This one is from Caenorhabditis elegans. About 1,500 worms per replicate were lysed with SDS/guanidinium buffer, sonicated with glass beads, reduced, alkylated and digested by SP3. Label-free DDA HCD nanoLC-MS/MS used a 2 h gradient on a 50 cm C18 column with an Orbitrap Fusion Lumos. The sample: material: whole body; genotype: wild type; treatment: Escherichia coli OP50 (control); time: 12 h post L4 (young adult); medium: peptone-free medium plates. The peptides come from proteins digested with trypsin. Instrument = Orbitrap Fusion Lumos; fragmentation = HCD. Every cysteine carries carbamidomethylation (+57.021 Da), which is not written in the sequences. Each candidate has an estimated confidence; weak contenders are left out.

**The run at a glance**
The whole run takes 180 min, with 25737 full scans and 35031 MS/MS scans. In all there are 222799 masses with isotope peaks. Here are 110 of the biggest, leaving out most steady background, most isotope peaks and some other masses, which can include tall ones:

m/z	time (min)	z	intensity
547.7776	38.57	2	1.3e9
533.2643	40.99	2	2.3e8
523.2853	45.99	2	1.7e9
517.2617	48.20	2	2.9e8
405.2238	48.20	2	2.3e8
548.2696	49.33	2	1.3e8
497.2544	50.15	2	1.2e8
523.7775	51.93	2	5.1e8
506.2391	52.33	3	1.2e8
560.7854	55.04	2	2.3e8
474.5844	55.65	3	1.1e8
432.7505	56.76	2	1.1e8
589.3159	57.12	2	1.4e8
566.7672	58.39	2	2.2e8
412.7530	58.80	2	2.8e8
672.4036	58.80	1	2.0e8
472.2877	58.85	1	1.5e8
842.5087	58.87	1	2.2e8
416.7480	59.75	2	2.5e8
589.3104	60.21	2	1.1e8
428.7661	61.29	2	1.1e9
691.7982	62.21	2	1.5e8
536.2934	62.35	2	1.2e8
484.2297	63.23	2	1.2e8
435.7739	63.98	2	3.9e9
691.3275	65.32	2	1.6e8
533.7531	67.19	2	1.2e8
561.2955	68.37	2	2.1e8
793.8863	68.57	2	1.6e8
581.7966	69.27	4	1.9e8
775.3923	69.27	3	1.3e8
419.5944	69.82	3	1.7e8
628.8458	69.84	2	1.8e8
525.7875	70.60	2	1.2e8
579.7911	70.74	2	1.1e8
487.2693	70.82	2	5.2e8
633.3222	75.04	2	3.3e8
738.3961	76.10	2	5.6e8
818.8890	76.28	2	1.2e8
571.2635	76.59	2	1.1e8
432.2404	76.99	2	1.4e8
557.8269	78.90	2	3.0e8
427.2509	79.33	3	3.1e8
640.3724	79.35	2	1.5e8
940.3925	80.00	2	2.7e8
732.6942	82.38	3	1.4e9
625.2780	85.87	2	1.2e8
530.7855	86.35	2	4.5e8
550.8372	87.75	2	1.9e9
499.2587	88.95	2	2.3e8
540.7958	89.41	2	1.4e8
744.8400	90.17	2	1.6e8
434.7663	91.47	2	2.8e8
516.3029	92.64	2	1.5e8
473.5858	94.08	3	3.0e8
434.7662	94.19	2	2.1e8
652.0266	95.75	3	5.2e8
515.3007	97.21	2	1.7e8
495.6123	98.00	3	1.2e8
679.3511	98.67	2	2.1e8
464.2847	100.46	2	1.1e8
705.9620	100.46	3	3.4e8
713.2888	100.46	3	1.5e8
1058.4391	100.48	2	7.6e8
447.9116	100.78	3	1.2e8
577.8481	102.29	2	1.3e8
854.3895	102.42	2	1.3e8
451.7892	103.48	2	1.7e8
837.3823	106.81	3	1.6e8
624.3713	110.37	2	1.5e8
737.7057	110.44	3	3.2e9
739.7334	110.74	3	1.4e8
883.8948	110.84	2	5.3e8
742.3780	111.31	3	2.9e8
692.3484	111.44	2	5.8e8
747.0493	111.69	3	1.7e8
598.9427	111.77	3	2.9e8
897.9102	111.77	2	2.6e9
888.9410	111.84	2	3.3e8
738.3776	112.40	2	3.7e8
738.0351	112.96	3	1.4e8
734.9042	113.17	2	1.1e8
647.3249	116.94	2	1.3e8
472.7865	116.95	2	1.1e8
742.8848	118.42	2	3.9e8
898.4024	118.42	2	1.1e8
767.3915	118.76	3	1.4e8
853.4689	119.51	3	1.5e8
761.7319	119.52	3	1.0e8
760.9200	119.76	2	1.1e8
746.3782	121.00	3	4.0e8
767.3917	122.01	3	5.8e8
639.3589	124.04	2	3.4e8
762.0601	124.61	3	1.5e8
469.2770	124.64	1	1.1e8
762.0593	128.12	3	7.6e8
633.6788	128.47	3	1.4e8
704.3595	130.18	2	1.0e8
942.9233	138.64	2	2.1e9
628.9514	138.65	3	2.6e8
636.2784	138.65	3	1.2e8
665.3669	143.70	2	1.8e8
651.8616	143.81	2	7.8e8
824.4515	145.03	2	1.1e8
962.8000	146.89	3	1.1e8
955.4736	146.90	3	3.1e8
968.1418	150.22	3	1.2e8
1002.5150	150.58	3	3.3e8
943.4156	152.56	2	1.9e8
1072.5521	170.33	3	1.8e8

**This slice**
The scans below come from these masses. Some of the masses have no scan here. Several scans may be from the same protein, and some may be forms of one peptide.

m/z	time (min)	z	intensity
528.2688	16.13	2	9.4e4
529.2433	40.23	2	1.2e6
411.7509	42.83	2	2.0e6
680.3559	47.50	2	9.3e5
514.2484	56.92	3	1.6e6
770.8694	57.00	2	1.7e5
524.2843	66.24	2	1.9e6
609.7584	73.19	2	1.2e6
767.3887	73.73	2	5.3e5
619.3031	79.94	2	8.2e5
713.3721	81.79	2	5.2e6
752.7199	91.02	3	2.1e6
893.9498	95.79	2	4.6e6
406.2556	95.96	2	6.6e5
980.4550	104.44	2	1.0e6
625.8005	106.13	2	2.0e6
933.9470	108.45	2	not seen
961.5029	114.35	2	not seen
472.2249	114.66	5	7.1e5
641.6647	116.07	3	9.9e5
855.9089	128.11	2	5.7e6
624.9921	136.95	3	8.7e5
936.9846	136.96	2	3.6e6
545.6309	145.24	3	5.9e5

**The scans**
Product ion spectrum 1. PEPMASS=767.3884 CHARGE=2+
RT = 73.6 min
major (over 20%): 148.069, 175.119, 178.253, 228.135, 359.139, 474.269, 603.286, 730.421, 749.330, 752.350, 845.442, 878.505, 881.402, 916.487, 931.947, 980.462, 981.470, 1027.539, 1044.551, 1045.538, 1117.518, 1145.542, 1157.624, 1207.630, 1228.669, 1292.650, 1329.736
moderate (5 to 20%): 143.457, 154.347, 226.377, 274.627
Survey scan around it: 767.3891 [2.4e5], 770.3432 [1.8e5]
Marked peaks: y1 175.119; y6 730.421; y7 845.442; y8 916.487; y9 1044.551; y10 1157.624; y11 1228.669; y12 1329.736; b4-H2O 359.139; int. VQ 228.135
Proposed peptide: GM(+15.99)TALQADTVQNLR
Posterior probability: 99%
Alternative assignments: n/a

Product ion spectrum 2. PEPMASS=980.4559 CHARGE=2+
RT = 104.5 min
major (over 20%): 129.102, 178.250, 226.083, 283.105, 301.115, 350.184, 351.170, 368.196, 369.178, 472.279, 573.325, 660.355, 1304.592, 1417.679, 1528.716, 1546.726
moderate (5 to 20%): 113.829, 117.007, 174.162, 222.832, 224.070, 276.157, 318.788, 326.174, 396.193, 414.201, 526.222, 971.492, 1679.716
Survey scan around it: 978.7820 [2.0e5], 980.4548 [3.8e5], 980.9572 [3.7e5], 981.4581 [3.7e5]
Marked peaks: y2 276.157; y4 472.279; y5 573.325; y6 660.355; y12 1304.592; y13 1417.679; y14 1546.726; b3 301.115; b4 414.201; y1-H2O 129.102; y14-H2O 1528.716; b2-H2O 226.083; b3-H2O 283.105; b4-H2O 396.193; b5-NH3 526.222; int. PVE 326.174
Proposed peptide: ENGIEIGDEDDLSTPVEK
Posterior probability: 90%
Alternative assignments: n/a

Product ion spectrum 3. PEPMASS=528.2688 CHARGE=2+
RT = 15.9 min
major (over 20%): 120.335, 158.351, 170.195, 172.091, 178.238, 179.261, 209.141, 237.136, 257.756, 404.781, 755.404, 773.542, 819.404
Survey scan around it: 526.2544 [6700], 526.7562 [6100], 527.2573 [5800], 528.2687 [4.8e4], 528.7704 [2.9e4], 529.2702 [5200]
Marked peaks: y8 819.404; b2 237.136; y8-CH4SO 755.404; a2 209.141
Proposed peptide: HVPQAAASM(+15.99)K
Posterior probability: 60%
Alternative assignments: n/a

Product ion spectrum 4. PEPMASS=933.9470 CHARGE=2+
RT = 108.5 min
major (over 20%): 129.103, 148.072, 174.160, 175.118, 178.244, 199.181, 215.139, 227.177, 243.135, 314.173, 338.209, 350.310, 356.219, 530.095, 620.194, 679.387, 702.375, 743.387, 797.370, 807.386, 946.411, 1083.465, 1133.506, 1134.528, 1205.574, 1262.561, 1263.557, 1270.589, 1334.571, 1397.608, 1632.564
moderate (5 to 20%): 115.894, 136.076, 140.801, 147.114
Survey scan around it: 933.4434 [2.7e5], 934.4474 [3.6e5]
Marked peaks: no ion series assigned
Proposed peptide: unidentified

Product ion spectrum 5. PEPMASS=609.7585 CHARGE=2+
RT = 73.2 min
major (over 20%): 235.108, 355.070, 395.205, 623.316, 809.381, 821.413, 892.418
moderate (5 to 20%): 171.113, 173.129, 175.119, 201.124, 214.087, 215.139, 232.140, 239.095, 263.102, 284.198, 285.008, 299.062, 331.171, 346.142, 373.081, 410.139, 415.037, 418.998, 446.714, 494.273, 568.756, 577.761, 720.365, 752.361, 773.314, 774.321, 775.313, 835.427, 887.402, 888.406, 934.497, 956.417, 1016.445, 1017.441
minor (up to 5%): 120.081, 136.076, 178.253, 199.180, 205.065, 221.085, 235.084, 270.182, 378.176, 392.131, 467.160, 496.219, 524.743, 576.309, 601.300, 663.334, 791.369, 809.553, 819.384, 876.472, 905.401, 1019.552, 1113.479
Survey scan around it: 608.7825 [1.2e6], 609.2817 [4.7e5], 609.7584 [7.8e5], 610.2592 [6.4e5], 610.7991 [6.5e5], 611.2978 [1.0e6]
Marked peaks: y1 175.119; y2 232.140; y3 395.205; y4 494.273; y5 623.316; y6 752.361; y7 809.381; y8 956.417; b2 263.102; b3 410.139; b4 467.160; y3-NH3 378.176; y7-H2O 791.369; y8-CH4SO 892.418; b3-CH4SO 346.142; b3-H2O 392.131; a2 235.108; prec-CH4SO++ 577.761; imm(F) 120.081; imm(Y) 136.076
Proposed peptide: DFM(+15.99)GEEVYGR
Posterior probability: 99%
Alternative assignments: n/a

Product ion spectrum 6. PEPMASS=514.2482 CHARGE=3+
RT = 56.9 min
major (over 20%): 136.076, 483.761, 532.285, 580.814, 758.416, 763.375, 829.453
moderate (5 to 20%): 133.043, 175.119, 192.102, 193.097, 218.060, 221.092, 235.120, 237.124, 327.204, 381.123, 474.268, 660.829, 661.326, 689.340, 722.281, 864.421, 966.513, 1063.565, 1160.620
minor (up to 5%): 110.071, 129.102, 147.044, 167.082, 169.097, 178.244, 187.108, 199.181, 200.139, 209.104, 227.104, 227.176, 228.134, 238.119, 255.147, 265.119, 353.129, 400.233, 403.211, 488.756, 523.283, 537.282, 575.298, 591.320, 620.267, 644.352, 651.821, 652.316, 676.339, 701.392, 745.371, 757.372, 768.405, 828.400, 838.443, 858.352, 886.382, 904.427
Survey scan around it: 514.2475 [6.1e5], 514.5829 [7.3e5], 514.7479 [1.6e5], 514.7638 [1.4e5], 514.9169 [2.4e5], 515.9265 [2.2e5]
Marked peaks: y1 175.119; y4 474.268; y7 701.392; y8 758.416; y9 829.453; y10 966.513; y10++ 483.761; y11 1063.565; y11++ 532.285; y12 1160.620; y12++ 580.814; y13++ 660.829; y14++ 689.340; b2 221.092; b3 381.123; y11-H2O++ 523.283; y13-H2O++ 651.821; y13-NH3++ 652.316; a2 193.097; a3 353.129; int. HA 209.104; int. GC 218.060; int. GGI 228.134; int. PH 235.120; int. PPHA 403.211; imm(H) 110.071; imm(C(cam)) 133.043; imm(Y) 136.076; y13++ iso1 661.326
Proposed peptide: YGCPPHAGGGIGLER
Posterior probability: 99%
Alternative assignments: n/a

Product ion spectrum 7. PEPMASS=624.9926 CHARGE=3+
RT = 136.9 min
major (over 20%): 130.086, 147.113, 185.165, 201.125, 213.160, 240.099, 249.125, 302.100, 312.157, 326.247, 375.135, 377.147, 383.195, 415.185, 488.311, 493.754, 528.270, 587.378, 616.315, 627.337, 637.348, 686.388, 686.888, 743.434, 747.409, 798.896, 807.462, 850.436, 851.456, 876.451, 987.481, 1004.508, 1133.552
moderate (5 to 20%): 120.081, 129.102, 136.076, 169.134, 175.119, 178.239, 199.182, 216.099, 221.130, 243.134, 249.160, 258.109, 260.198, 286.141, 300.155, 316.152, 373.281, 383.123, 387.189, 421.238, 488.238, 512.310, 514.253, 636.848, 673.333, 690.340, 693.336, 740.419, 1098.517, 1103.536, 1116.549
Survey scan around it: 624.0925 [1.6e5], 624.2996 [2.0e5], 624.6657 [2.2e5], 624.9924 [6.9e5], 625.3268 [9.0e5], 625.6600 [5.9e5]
Marked peaks: y1 147.113; y2 260.198; y3 373.281; y4 488.311; y5 587.378; y6 747.409; y7 876.451; y8 1004.508; y9 1133.552; b2 213.160; b3 326.247; b5 512.310; b6 627.337; b7 740.419; y1-H2O 129.102; y1-NH3 130.086; y8-NH3 987.481; y8-H2O++ 493.754; b8-H2O 851.456; a2 185.165; int. EQ-H2O 240.099; int. IE 243.134; int. EQ 258.109; int. IAD 300.155; int. ADD 302.100; int. CVD 375.135; int. IADD 415.185
Proposed peptide: VLIADDIEQECVDILK
Posterior probability: 99%
Alternative assignments: n/a

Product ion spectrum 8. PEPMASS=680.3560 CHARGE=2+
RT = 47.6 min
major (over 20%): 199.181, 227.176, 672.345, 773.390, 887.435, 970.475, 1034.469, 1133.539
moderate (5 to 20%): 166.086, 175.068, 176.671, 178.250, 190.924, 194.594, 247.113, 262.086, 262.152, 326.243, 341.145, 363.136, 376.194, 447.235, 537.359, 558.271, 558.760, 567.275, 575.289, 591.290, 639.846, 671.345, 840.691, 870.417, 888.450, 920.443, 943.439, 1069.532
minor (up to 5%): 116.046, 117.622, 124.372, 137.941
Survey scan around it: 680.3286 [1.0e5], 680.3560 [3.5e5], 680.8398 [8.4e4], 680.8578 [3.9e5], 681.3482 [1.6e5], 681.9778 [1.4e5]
Marked peaks: y2 262.152; y3 376.194; y4 447.235; y5 575.289; y6 672.345; y7 773.390; y8 887.435; y9 1034.469; y10 1133.539; y10++ 567.275; b2 227.176; b3 326.243; y5-NH3 558.271; y8-NH3 870.417; y9-CH4SO 970.475; y10-NH3++ 558.760; a2 199.181; prec-H2O++ 671.345; int. VM(+15.99) 247.113; int. M(+15.99)N 262.086; int. M(+15.99)NT 363.136
Proposed peptide: ILVM(+15.99)NTPQANSR
Posterior probability: 99%
Alternative assignments: n/a

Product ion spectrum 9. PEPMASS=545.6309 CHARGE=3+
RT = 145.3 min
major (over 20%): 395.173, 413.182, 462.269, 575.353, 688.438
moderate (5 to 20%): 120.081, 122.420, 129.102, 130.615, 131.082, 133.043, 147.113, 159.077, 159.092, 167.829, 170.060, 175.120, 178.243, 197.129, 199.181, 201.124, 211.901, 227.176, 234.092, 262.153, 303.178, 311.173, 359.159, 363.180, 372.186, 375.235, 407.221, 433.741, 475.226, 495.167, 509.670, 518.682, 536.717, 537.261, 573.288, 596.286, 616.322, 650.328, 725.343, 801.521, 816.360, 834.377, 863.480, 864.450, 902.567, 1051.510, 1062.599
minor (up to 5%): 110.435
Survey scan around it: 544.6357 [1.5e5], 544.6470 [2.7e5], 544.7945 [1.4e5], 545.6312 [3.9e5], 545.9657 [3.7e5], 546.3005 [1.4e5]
Marked peaks: y1 175.120; y2 262.153; y3 375.235; y4 462.269; y5 575.353; y6 688.438; y7 801.521; y8 902.567; y9 1062.599; b2 159.077; b4 359.159; b6 573.288; b8 834.377; b8-H2O 816.360; a2 131.082; int. LI-CO 199.181; int. LS 201.124; int. LI 227.176; imm(C(cam)) 133.043
Proposed peptide: SAAELTCTLILSLSR
Posterior probability: 99%
Alternative assignments: n/a

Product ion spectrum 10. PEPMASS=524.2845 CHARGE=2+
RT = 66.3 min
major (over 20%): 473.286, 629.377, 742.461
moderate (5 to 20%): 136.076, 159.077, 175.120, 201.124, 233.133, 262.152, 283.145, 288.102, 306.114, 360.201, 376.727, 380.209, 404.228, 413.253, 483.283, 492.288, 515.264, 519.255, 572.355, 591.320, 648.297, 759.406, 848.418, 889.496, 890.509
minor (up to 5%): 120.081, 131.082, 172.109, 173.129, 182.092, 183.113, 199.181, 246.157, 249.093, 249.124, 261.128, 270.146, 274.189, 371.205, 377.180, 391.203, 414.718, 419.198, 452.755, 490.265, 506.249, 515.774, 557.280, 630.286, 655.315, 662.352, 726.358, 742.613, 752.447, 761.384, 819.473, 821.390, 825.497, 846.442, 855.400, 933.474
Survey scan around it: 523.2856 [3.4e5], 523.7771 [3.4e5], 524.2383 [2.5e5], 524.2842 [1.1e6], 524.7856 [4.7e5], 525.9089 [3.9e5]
Marked peaks: y1 175.120; y2 246.157; y3 360.201; y4 473.286; y5 572.355; y6 629.377; y7 742.461; y8 889.496; b2 159.077; b3 306.114; b4 419.198; y8-CH4SO 825.497; b3-H2O 288.102; b6-H2O 557.280; a2 131.082; a4 391.203; prec-CH4SO++ 492.288; prec-NH3++ 515.774; int. M(+15.99)L-CO 233.133; int. TM(+15.99) 249.093; int. M(+15.99)L 261.128
Proposed peptide: GTM(+15.99)LGVLNAR
Posterior probability: 99%
Alternative assignments: n/a

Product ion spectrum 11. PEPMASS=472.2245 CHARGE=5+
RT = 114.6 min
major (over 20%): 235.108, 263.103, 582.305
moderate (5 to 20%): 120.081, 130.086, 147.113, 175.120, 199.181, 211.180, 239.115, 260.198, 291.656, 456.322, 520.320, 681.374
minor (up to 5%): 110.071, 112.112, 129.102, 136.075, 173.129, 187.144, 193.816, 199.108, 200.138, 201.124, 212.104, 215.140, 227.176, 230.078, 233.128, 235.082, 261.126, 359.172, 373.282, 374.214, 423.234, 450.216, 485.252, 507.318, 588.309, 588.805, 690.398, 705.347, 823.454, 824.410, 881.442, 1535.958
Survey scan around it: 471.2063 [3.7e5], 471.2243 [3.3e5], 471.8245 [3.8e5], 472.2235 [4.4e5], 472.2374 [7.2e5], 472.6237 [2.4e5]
Marked peaks: no ion series assigned
Proposed peptide: no reliable match

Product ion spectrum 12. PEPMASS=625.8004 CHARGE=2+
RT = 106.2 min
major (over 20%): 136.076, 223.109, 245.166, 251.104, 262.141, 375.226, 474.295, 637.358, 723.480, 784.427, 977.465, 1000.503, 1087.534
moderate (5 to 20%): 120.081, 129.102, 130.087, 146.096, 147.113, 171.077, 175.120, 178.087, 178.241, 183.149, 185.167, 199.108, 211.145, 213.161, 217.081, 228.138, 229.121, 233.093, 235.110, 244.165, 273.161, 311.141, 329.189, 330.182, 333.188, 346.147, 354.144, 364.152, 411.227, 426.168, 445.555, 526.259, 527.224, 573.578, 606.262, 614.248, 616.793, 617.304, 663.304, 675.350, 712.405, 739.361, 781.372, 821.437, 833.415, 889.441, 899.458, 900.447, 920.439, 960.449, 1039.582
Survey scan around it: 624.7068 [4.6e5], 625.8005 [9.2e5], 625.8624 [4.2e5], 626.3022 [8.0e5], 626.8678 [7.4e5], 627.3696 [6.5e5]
Marked peaks: y1 147.113; y2 262.141; y3 375.226; y4 474.295; y5 637.358; y6 784.427; y7 899.458; y8 1000.503; y9 1087.534; b2 251.104; b5 614.248; y1-H2O 129.102; y1-NH3 130.087; b2-H2O 233.093; a2 223.109; prec-H2O++ 616.793; int. VL-CO 185.167; int. VL 213.161; int. TD 217.081; int. LD 229.121; int. FY 311.141; int. TDF 364.152; int. DFY 426.168; imm(F) 120.081; imm(Y) 136.076
Proposed peptide: YSTDFYVLDK
Posterior probability: 99%
Alternative assignments: n/a

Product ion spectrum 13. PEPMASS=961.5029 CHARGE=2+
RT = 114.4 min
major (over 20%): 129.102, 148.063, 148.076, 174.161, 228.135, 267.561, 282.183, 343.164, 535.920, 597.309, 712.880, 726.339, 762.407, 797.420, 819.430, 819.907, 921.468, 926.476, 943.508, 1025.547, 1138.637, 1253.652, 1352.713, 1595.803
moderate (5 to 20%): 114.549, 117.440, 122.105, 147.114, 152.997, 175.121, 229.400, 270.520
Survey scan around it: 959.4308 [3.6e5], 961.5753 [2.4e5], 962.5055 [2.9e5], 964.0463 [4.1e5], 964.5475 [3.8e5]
Marked peaks: y1 147.114; y6 597.309; y8 797.420; y9 926.476; y10 1025.547; y11 1138.637; y12 1253.652; y13 1352.713; y15 1595.803; b3 228.135; y1-H2O 129.102; int. VNE 343.164
Proposed peptide: GGIVNEVDLVESLNAGHAK
Posterior probability: 99%
Alternative assignments: n/a

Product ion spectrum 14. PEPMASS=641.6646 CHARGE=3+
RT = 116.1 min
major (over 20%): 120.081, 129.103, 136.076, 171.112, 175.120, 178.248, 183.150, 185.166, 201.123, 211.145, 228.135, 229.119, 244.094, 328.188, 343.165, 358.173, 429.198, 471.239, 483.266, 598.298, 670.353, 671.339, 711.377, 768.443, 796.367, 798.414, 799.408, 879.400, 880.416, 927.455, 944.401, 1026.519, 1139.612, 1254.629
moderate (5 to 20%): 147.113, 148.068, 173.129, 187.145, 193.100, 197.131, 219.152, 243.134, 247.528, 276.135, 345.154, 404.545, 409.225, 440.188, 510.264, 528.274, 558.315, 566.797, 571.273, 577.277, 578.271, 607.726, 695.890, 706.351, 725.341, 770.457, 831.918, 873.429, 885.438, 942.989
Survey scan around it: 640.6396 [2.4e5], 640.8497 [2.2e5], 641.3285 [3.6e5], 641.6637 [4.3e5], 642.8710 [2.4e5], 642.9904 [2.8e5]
Against scan 13, this peptide measures about 0.98 Da heavier. Recurring here: scan 13's b3 and y1. Moved by the same mass: that scan's y6 to 598.298, y8 to 798.414, y9 to 927.455, y10 to 1026.519, y11 to 1139.612.
Marked peaks: y1 147.113; y5 483.266; y6 598.298; y7 711.377; y8 798.414; y9 927.455; y10 1026.519; y11 1139.612; y12 1254.629; b3 228.135; y1-H2O 129.103; y2-NH3 201.123; b18-NH3++ 880.416; int. N(+0.98)AG 244.094; int. VDL 328.188
Proposed peptide: GGIVNEVDLVESLN(+0.98)AGHAK
Posterior probability: 99%
Alternative assignments: n/a

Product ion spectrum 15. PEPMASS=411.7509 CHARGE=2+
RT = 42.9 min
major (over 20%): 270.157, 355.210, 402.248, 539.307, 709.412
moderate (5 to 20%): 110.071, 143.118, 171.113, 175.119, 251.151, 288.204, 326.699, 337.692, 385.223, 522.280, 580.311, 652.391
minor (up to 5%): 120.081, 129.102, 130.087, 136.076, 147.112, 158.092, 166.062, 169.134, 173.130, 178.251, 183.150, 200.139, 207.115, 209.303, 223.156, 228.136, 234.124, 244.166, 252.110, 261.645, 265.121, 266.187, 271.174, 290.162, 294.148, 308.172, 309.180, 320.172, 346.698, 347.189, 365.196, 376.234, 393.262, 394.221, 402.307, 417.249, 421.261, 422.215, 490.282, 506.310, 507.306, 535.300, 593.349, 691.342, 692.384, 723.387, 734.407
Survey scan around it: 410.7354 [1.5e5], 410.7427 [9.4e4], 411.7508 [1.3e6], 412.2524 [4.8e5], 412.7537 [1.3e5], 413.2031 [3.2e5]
Marked peaks: y1 175.119; y2 288.204; y3 402.248; y4 539.307; y4++ 270.157; y5 652.391; y5++ 326.699; y6 709.412; y6++ 355.210; b2 171.113; b4 421.261; b5 535.300; y1-NH3 158.092; y2-NH3 271.174; y3-NH3 385.223; y4-NH3 522.280; y4-NH3++ 261.645; y6-NH3 692.384; y6-NH3++ 346.698; b3-H2O 266.187; a2 143.118; a4 393.262; a5 507.306; int. NI-CO 200.139; int. LH-CO 223.156; int. NI 228.136; int. LH 251.151; int. HN 252.110; int. GLH 308.172; int. LHN 365.196; int. GLHN 422.215; imm(H) 110.071
Proposed peptide: LGLHNIR
Posterior probability: 60%
Alternative assignments: LGLHNLR (40%)

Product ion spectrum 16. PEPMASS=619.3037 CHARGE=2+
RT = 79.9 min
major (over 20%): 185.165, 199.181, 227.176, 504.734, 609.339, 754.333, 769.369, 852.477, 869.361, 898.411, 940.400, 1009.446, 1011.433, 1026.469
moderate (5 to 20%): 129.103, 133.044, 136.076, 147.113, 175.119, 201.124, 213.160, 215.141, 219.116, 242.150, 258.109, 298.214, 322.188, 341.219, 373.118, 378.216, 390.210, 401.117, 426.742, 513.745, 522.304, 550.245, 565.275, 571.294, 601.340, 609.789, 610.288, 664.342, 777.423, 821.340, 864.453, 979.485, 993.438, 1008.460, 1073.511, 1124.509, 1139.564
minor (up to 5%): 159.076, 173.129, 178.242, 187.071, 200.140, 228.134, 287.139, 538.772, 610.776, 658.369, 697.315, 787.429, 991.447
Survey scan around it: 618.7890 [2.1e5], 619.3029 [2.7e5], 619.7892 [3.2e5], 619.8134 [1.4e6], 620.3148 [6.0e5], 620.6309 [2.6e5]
Marked peaks: y1 175.119; y4 390.210; y5 550.245; y6 697.315; y7 754.333; y8 869.361; y9 940.400; y10 1011.433; y11 1124.509; b2 227.176; b3 298.214; y10-H2O 993.438; a2 199.181; int. AAD 258.109; imm(C(cam)) 133.044
Proposed peptide: LLAADGFCGASR
Posterior probability: 99%
Alternative assignments: n/a

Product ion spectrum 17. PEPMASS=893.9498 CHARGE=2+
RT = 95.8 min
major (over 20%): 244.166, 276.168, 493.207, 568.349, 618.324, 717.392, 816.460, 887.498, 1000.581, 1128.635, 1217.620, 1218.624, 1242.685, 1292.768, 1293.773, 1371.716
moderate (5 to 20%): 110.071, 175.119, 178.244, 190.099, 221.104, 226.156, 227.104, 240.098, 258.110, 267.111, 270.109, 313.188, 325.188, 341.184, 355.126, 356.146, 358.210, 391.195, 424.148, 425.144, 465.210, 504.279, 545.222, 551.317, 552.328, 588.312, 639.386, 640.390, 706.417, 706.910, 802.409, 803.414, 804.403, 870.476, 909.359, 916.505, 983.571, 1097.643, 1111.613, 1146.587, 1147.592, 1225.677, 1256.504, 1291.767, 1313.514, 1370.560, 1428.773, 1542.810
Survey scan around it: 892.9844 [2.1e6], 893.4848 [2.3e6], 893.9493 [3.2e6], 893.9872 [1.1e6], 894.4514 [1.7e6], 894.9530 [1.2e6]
Marked peaks: y1 175.119; y2 276.168; y3 391.195; y4 504.279; y5 618.324; y6 717.392; y7 816.460; y8 887.498; y9 1000.581; y10 1128.635; y11 1242.685; y12 1371.716; b5 545.222; y8-NH3 870.476; y10-NH3 1111.613; b3-H2O 270.109; int. EQ-H2O 240.098; int. EQ 258.110; int. QLA 313.188
Proposed peptide: ASEQENQLAVVNLDTR
Posterior probability: 99%
Alternative assignments: n/a

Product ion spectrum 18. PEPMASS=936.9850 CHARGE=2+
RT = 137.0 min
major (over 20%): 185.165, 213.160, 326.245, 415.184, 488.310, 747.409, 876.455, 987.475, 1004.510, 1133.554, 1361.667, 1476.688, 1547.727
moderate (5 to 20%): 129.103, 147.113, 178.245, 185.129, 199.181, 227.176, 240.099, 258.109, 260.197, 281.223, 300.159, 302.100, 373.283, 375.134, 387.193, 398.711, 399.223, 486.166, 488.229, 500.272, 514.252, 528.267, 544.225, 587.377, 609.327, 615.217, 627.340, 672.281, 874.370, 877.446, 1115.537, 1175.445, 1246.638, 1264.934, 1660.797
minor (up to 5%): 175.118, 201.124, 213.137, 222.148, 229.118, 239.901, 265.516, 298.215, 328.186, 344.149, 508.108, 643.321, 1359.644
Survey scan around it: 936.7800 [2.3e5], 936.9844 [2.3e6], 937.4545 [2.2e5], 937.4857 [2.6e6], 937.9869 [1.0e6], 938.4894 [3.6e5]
The same neutral mass as scan 7, at another charge and at about the same time. The peaks in common include that scan's y2, y3, y4, y5, y6, y7, y8 and y9.
Marked peaks: y1 147.113; y2 260.197; y3 373.283; y4 488.310; y5 587.377; y6 747.409; y7 876.455; y8 1004.510; y9 1133.554; y10 1246.638; y11 1361.667; y12 1476.688; y13 1547.727; b2 213.160; b3 326.245; b6 627.340; y1-H2O 129.103; y8-NH3 987.475; y9-H2O 1115.537; b6-H2O 609.327; a2 185.165; int. IA 185.129; int. LI-CO 199.181; int. DI-CO 201.124; int. LI 227.176; int. DI 229.118; int. EQ-H2O 240.099; int. EQ 258.109; int. LIA 298.215; int. IAD 300.159; int. ADD 302.100; int. VDI 328.186; int. DDI 344.149; int. CVD 375.134; int. IADD 415.184
Proposed peptide: VLIADDIEQECVDILK
Posterior probability: 99%
Alternative assignments: n/a

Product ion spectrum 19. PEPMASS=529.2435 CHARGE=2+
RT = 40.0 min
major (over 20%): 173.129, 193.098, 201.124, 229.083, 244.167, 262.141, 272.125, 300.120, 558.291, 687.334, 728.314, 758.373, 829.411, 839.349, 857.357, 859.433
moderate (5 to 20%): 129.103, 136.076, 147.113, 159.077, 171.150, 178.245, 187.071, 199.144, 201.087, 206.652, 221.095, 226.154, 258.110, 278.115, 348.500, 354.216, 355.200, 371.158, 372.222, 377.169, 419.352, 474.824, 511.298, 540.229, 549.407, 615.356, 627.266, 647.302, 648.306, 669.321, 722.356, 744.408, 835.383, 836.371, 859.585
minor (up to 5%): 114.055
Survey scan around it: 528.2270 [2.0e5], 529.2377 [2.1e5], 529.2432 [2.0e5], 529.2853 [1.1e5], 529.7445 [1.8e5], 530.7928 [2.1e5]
Marked peaks: y1 147.113; y2 244.167; y3 372.222; y5 558.291; y6 687.334; y7 758.373; y8 829.411; b1 114.055; b2 229.083; b3 300.120; b4 371.158; y1-H2O 129.103; y2-H2O 226.154; y3-H2O 354.216; y3-NH3 355.200; y6-H2O 669.321; a2 201.087; a3 272.125; int. DA-CO 159.077; int. DA 187.071; int. EQ 258.110
Proposed peptide: (+42.01)-ADAAEGEQPK
Posterior probability: 99%
Alternative assignments: n/a

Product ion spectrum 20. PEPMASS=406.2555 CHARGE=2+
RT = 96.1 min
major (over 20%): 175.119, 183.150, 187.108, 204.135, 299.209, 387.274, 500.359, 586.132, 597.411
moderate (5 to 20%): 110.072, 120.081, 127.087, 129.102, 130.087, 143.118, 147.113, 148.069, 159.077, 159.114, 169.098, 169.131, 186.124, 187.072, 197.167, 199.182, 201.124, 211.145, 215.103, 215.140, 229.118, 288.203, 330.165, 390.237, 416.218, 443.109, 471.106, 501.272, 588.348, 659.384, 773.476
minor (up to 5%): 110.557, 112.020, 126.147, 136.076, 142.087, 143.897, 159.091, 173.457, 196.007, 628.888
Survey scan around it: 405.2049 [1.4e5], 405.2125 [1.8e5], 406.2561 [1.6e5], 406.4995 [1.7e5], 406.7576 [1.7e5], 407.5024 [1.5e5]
Marked peaks: y1 175.119; y2 288.203; y3 387.274; y4 500.359; y5 597.411; y5++ 299.209; b2 215.103; a2 187.108; int. PL-CO 183.150; int. PL 211.145
Proposed peptide: DVPLVLR
Posterior probability: 98%
Alternative assignments: n/a

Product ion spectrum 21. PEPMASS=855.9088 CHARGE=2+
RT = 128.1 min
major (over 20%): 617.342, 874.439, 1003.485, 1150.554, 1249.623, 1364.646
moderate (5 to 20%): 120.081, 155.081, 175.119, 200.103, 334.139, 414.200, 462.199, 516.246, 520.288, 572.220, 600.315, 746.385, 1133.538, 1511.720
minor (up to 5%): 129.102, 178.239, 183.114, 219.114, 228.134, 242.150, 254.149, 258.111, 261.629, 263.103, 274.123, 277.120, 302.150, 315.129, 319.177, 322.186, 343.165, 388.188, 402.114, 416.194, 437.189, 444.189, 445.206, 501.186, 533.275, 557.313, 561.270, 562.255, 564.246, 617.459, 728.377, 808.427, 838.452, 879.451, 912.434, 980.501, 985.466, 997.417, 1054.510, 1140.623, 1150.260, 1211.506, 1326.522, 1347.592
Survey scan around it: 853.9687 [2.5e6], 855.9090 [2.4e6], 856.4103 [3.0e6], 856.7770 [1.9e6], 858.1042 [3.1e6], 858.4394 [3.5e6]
Marked peaks: y1 175.119; y2 322.186; y4 520.288; y5 617.342; y6 746.385; y7 874.439; y8 1003.485; y9 1150.554; y10 1249.623; y11 1364.646; y12 1511.720; b3 200.103; b5 462.199; b6 561.270; y5-NH3 600.315; y6-H2O 728.377; y8-H2O 985.466; y9-NH3 1133.538; b5-H2O 444.189; a6 533.275; int. AF 219.114; int. EQ 258.111; int. FD 263.103; int. FE 277.120; int. AFD 334.139; imm(F) 120.081
Proposed peptide: GAAFDVFEQEPPTFR
Posterior probability: 99%
Alternative assignments: n/a

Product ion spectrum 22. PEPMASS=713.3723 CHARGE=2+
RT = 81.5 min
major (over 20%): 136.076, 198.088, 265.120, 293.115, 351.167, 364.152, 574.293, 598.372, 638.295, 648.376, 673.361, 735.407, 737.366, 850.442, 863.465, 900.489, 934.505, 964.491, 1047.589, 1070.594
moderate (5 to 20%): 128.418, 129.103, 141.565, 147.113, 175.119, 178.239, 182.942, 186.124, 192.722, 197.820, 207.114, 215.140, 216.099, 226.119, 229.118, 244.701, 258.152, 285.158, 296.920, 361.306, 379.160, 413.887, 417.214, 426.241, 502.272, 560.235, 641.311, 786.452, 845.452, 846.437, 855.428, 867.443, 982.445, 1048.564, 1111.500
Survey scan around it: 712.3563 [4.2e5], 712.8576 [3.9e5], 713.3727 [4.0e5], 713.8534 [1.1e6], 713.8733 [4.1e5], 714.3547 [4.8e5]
Marked peaks: y1 147.113; y5 648.376; y6 735.407; y7 863.465; y8 934.505; y9 1047.589; b3 216.099; b4 379.160; y1-H2O 129.103; y7-H2O 845.452; y7-NH3 846.437; b3-H2O 198.088; a4 351.167; int. PQLY 502.272; imm(Y) 136.076
Proposed peptide: GSAYLAQSPQLYK
Posterior probability: 99%
Alternative assignments: n/a

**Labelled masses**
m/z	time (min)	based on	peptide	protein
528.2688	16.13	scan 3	HVPQAAASM(+15.99)K (uncertain)	phdh-1, if the peptide is right
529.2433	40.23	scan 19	(+42.01)-ADAAEGEQPK	dars-1
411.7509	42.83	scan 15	LGLHNIR (I or L uncertain)	dars-1
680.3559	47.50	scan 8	ILVM(+15.99)NTPQANSR	phdh-1
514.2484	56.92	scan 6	YGCPPHAGGGIGLER	dars-1
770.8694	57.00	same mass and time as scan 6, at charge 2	YGCPPHAGGGIGLER	dars-1
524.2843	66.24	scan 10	GTM(+15.99)LGVLNAR	phdh-1
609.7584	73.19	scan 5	DFM(+15.99)GEEVYGR	phdh-1
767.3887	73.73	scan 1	GM(+15.99)TALQADTVQNLR	dcn-1
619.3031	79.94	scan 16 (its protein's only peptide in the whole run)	LLAADGFCGASR	TLC domain-containing protein (Q9N5G9) (rests on one peptide)
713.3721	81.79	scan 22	GSAYLAQSPQLYK	dars-1
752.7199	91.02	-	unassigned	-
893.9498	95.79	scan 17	ASEQENQLAVVNLDTR	dars-1
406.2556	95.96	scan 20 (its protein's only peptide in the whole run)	DVPLVLR	Acyltransferase (Q9N4S3) (rests on one peptide)
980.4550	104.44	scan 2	ENGIEIGDEDDLSTPVEK	dars-1
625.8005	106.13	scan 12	YSTDFYVLDK	dars-1
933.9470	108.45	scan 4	unassigned	-
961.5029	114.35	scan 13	GGIVNEVDLVESLNAGHAK	phdh-1
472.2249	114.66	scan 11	unassigned	-
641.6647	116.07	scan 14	GGIVNEVDLVESLN(+0.98)AGHAK	phdh-1
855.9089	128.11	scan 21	GAAFDVFEQEPPTFR	phdh-1
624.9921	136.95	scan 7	VLIADDIEQECVDILK	phdh-1
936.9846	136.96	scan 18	VLIADDIEQECVDILK	phdh-1
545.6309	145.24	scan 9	SAAELTCTLILSLSR	phdh-1

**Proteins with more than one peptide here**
- Scans 2, 6, 12, 15, 17, 19 and 22: 7 peptides of Aspartate--tRNA ligase, cytoplasmic (dars-1, Q03577). These scans cover residues 2-11, 194-209, 272-284, 387-404, 414-423, 491-505 and 511-517 of its 531 residues.
- Scans 5, 7, 8, 9, 10, 13, 14, 18 and 21: 7 peptides of D-3-phosphoglycerate dehydrogenase (phdh-1, O17626). These scans cover residues 8-23, 93-119, 137-146, 237-270 and 309-318 of its 322 residues. Scan 3 may belong here too.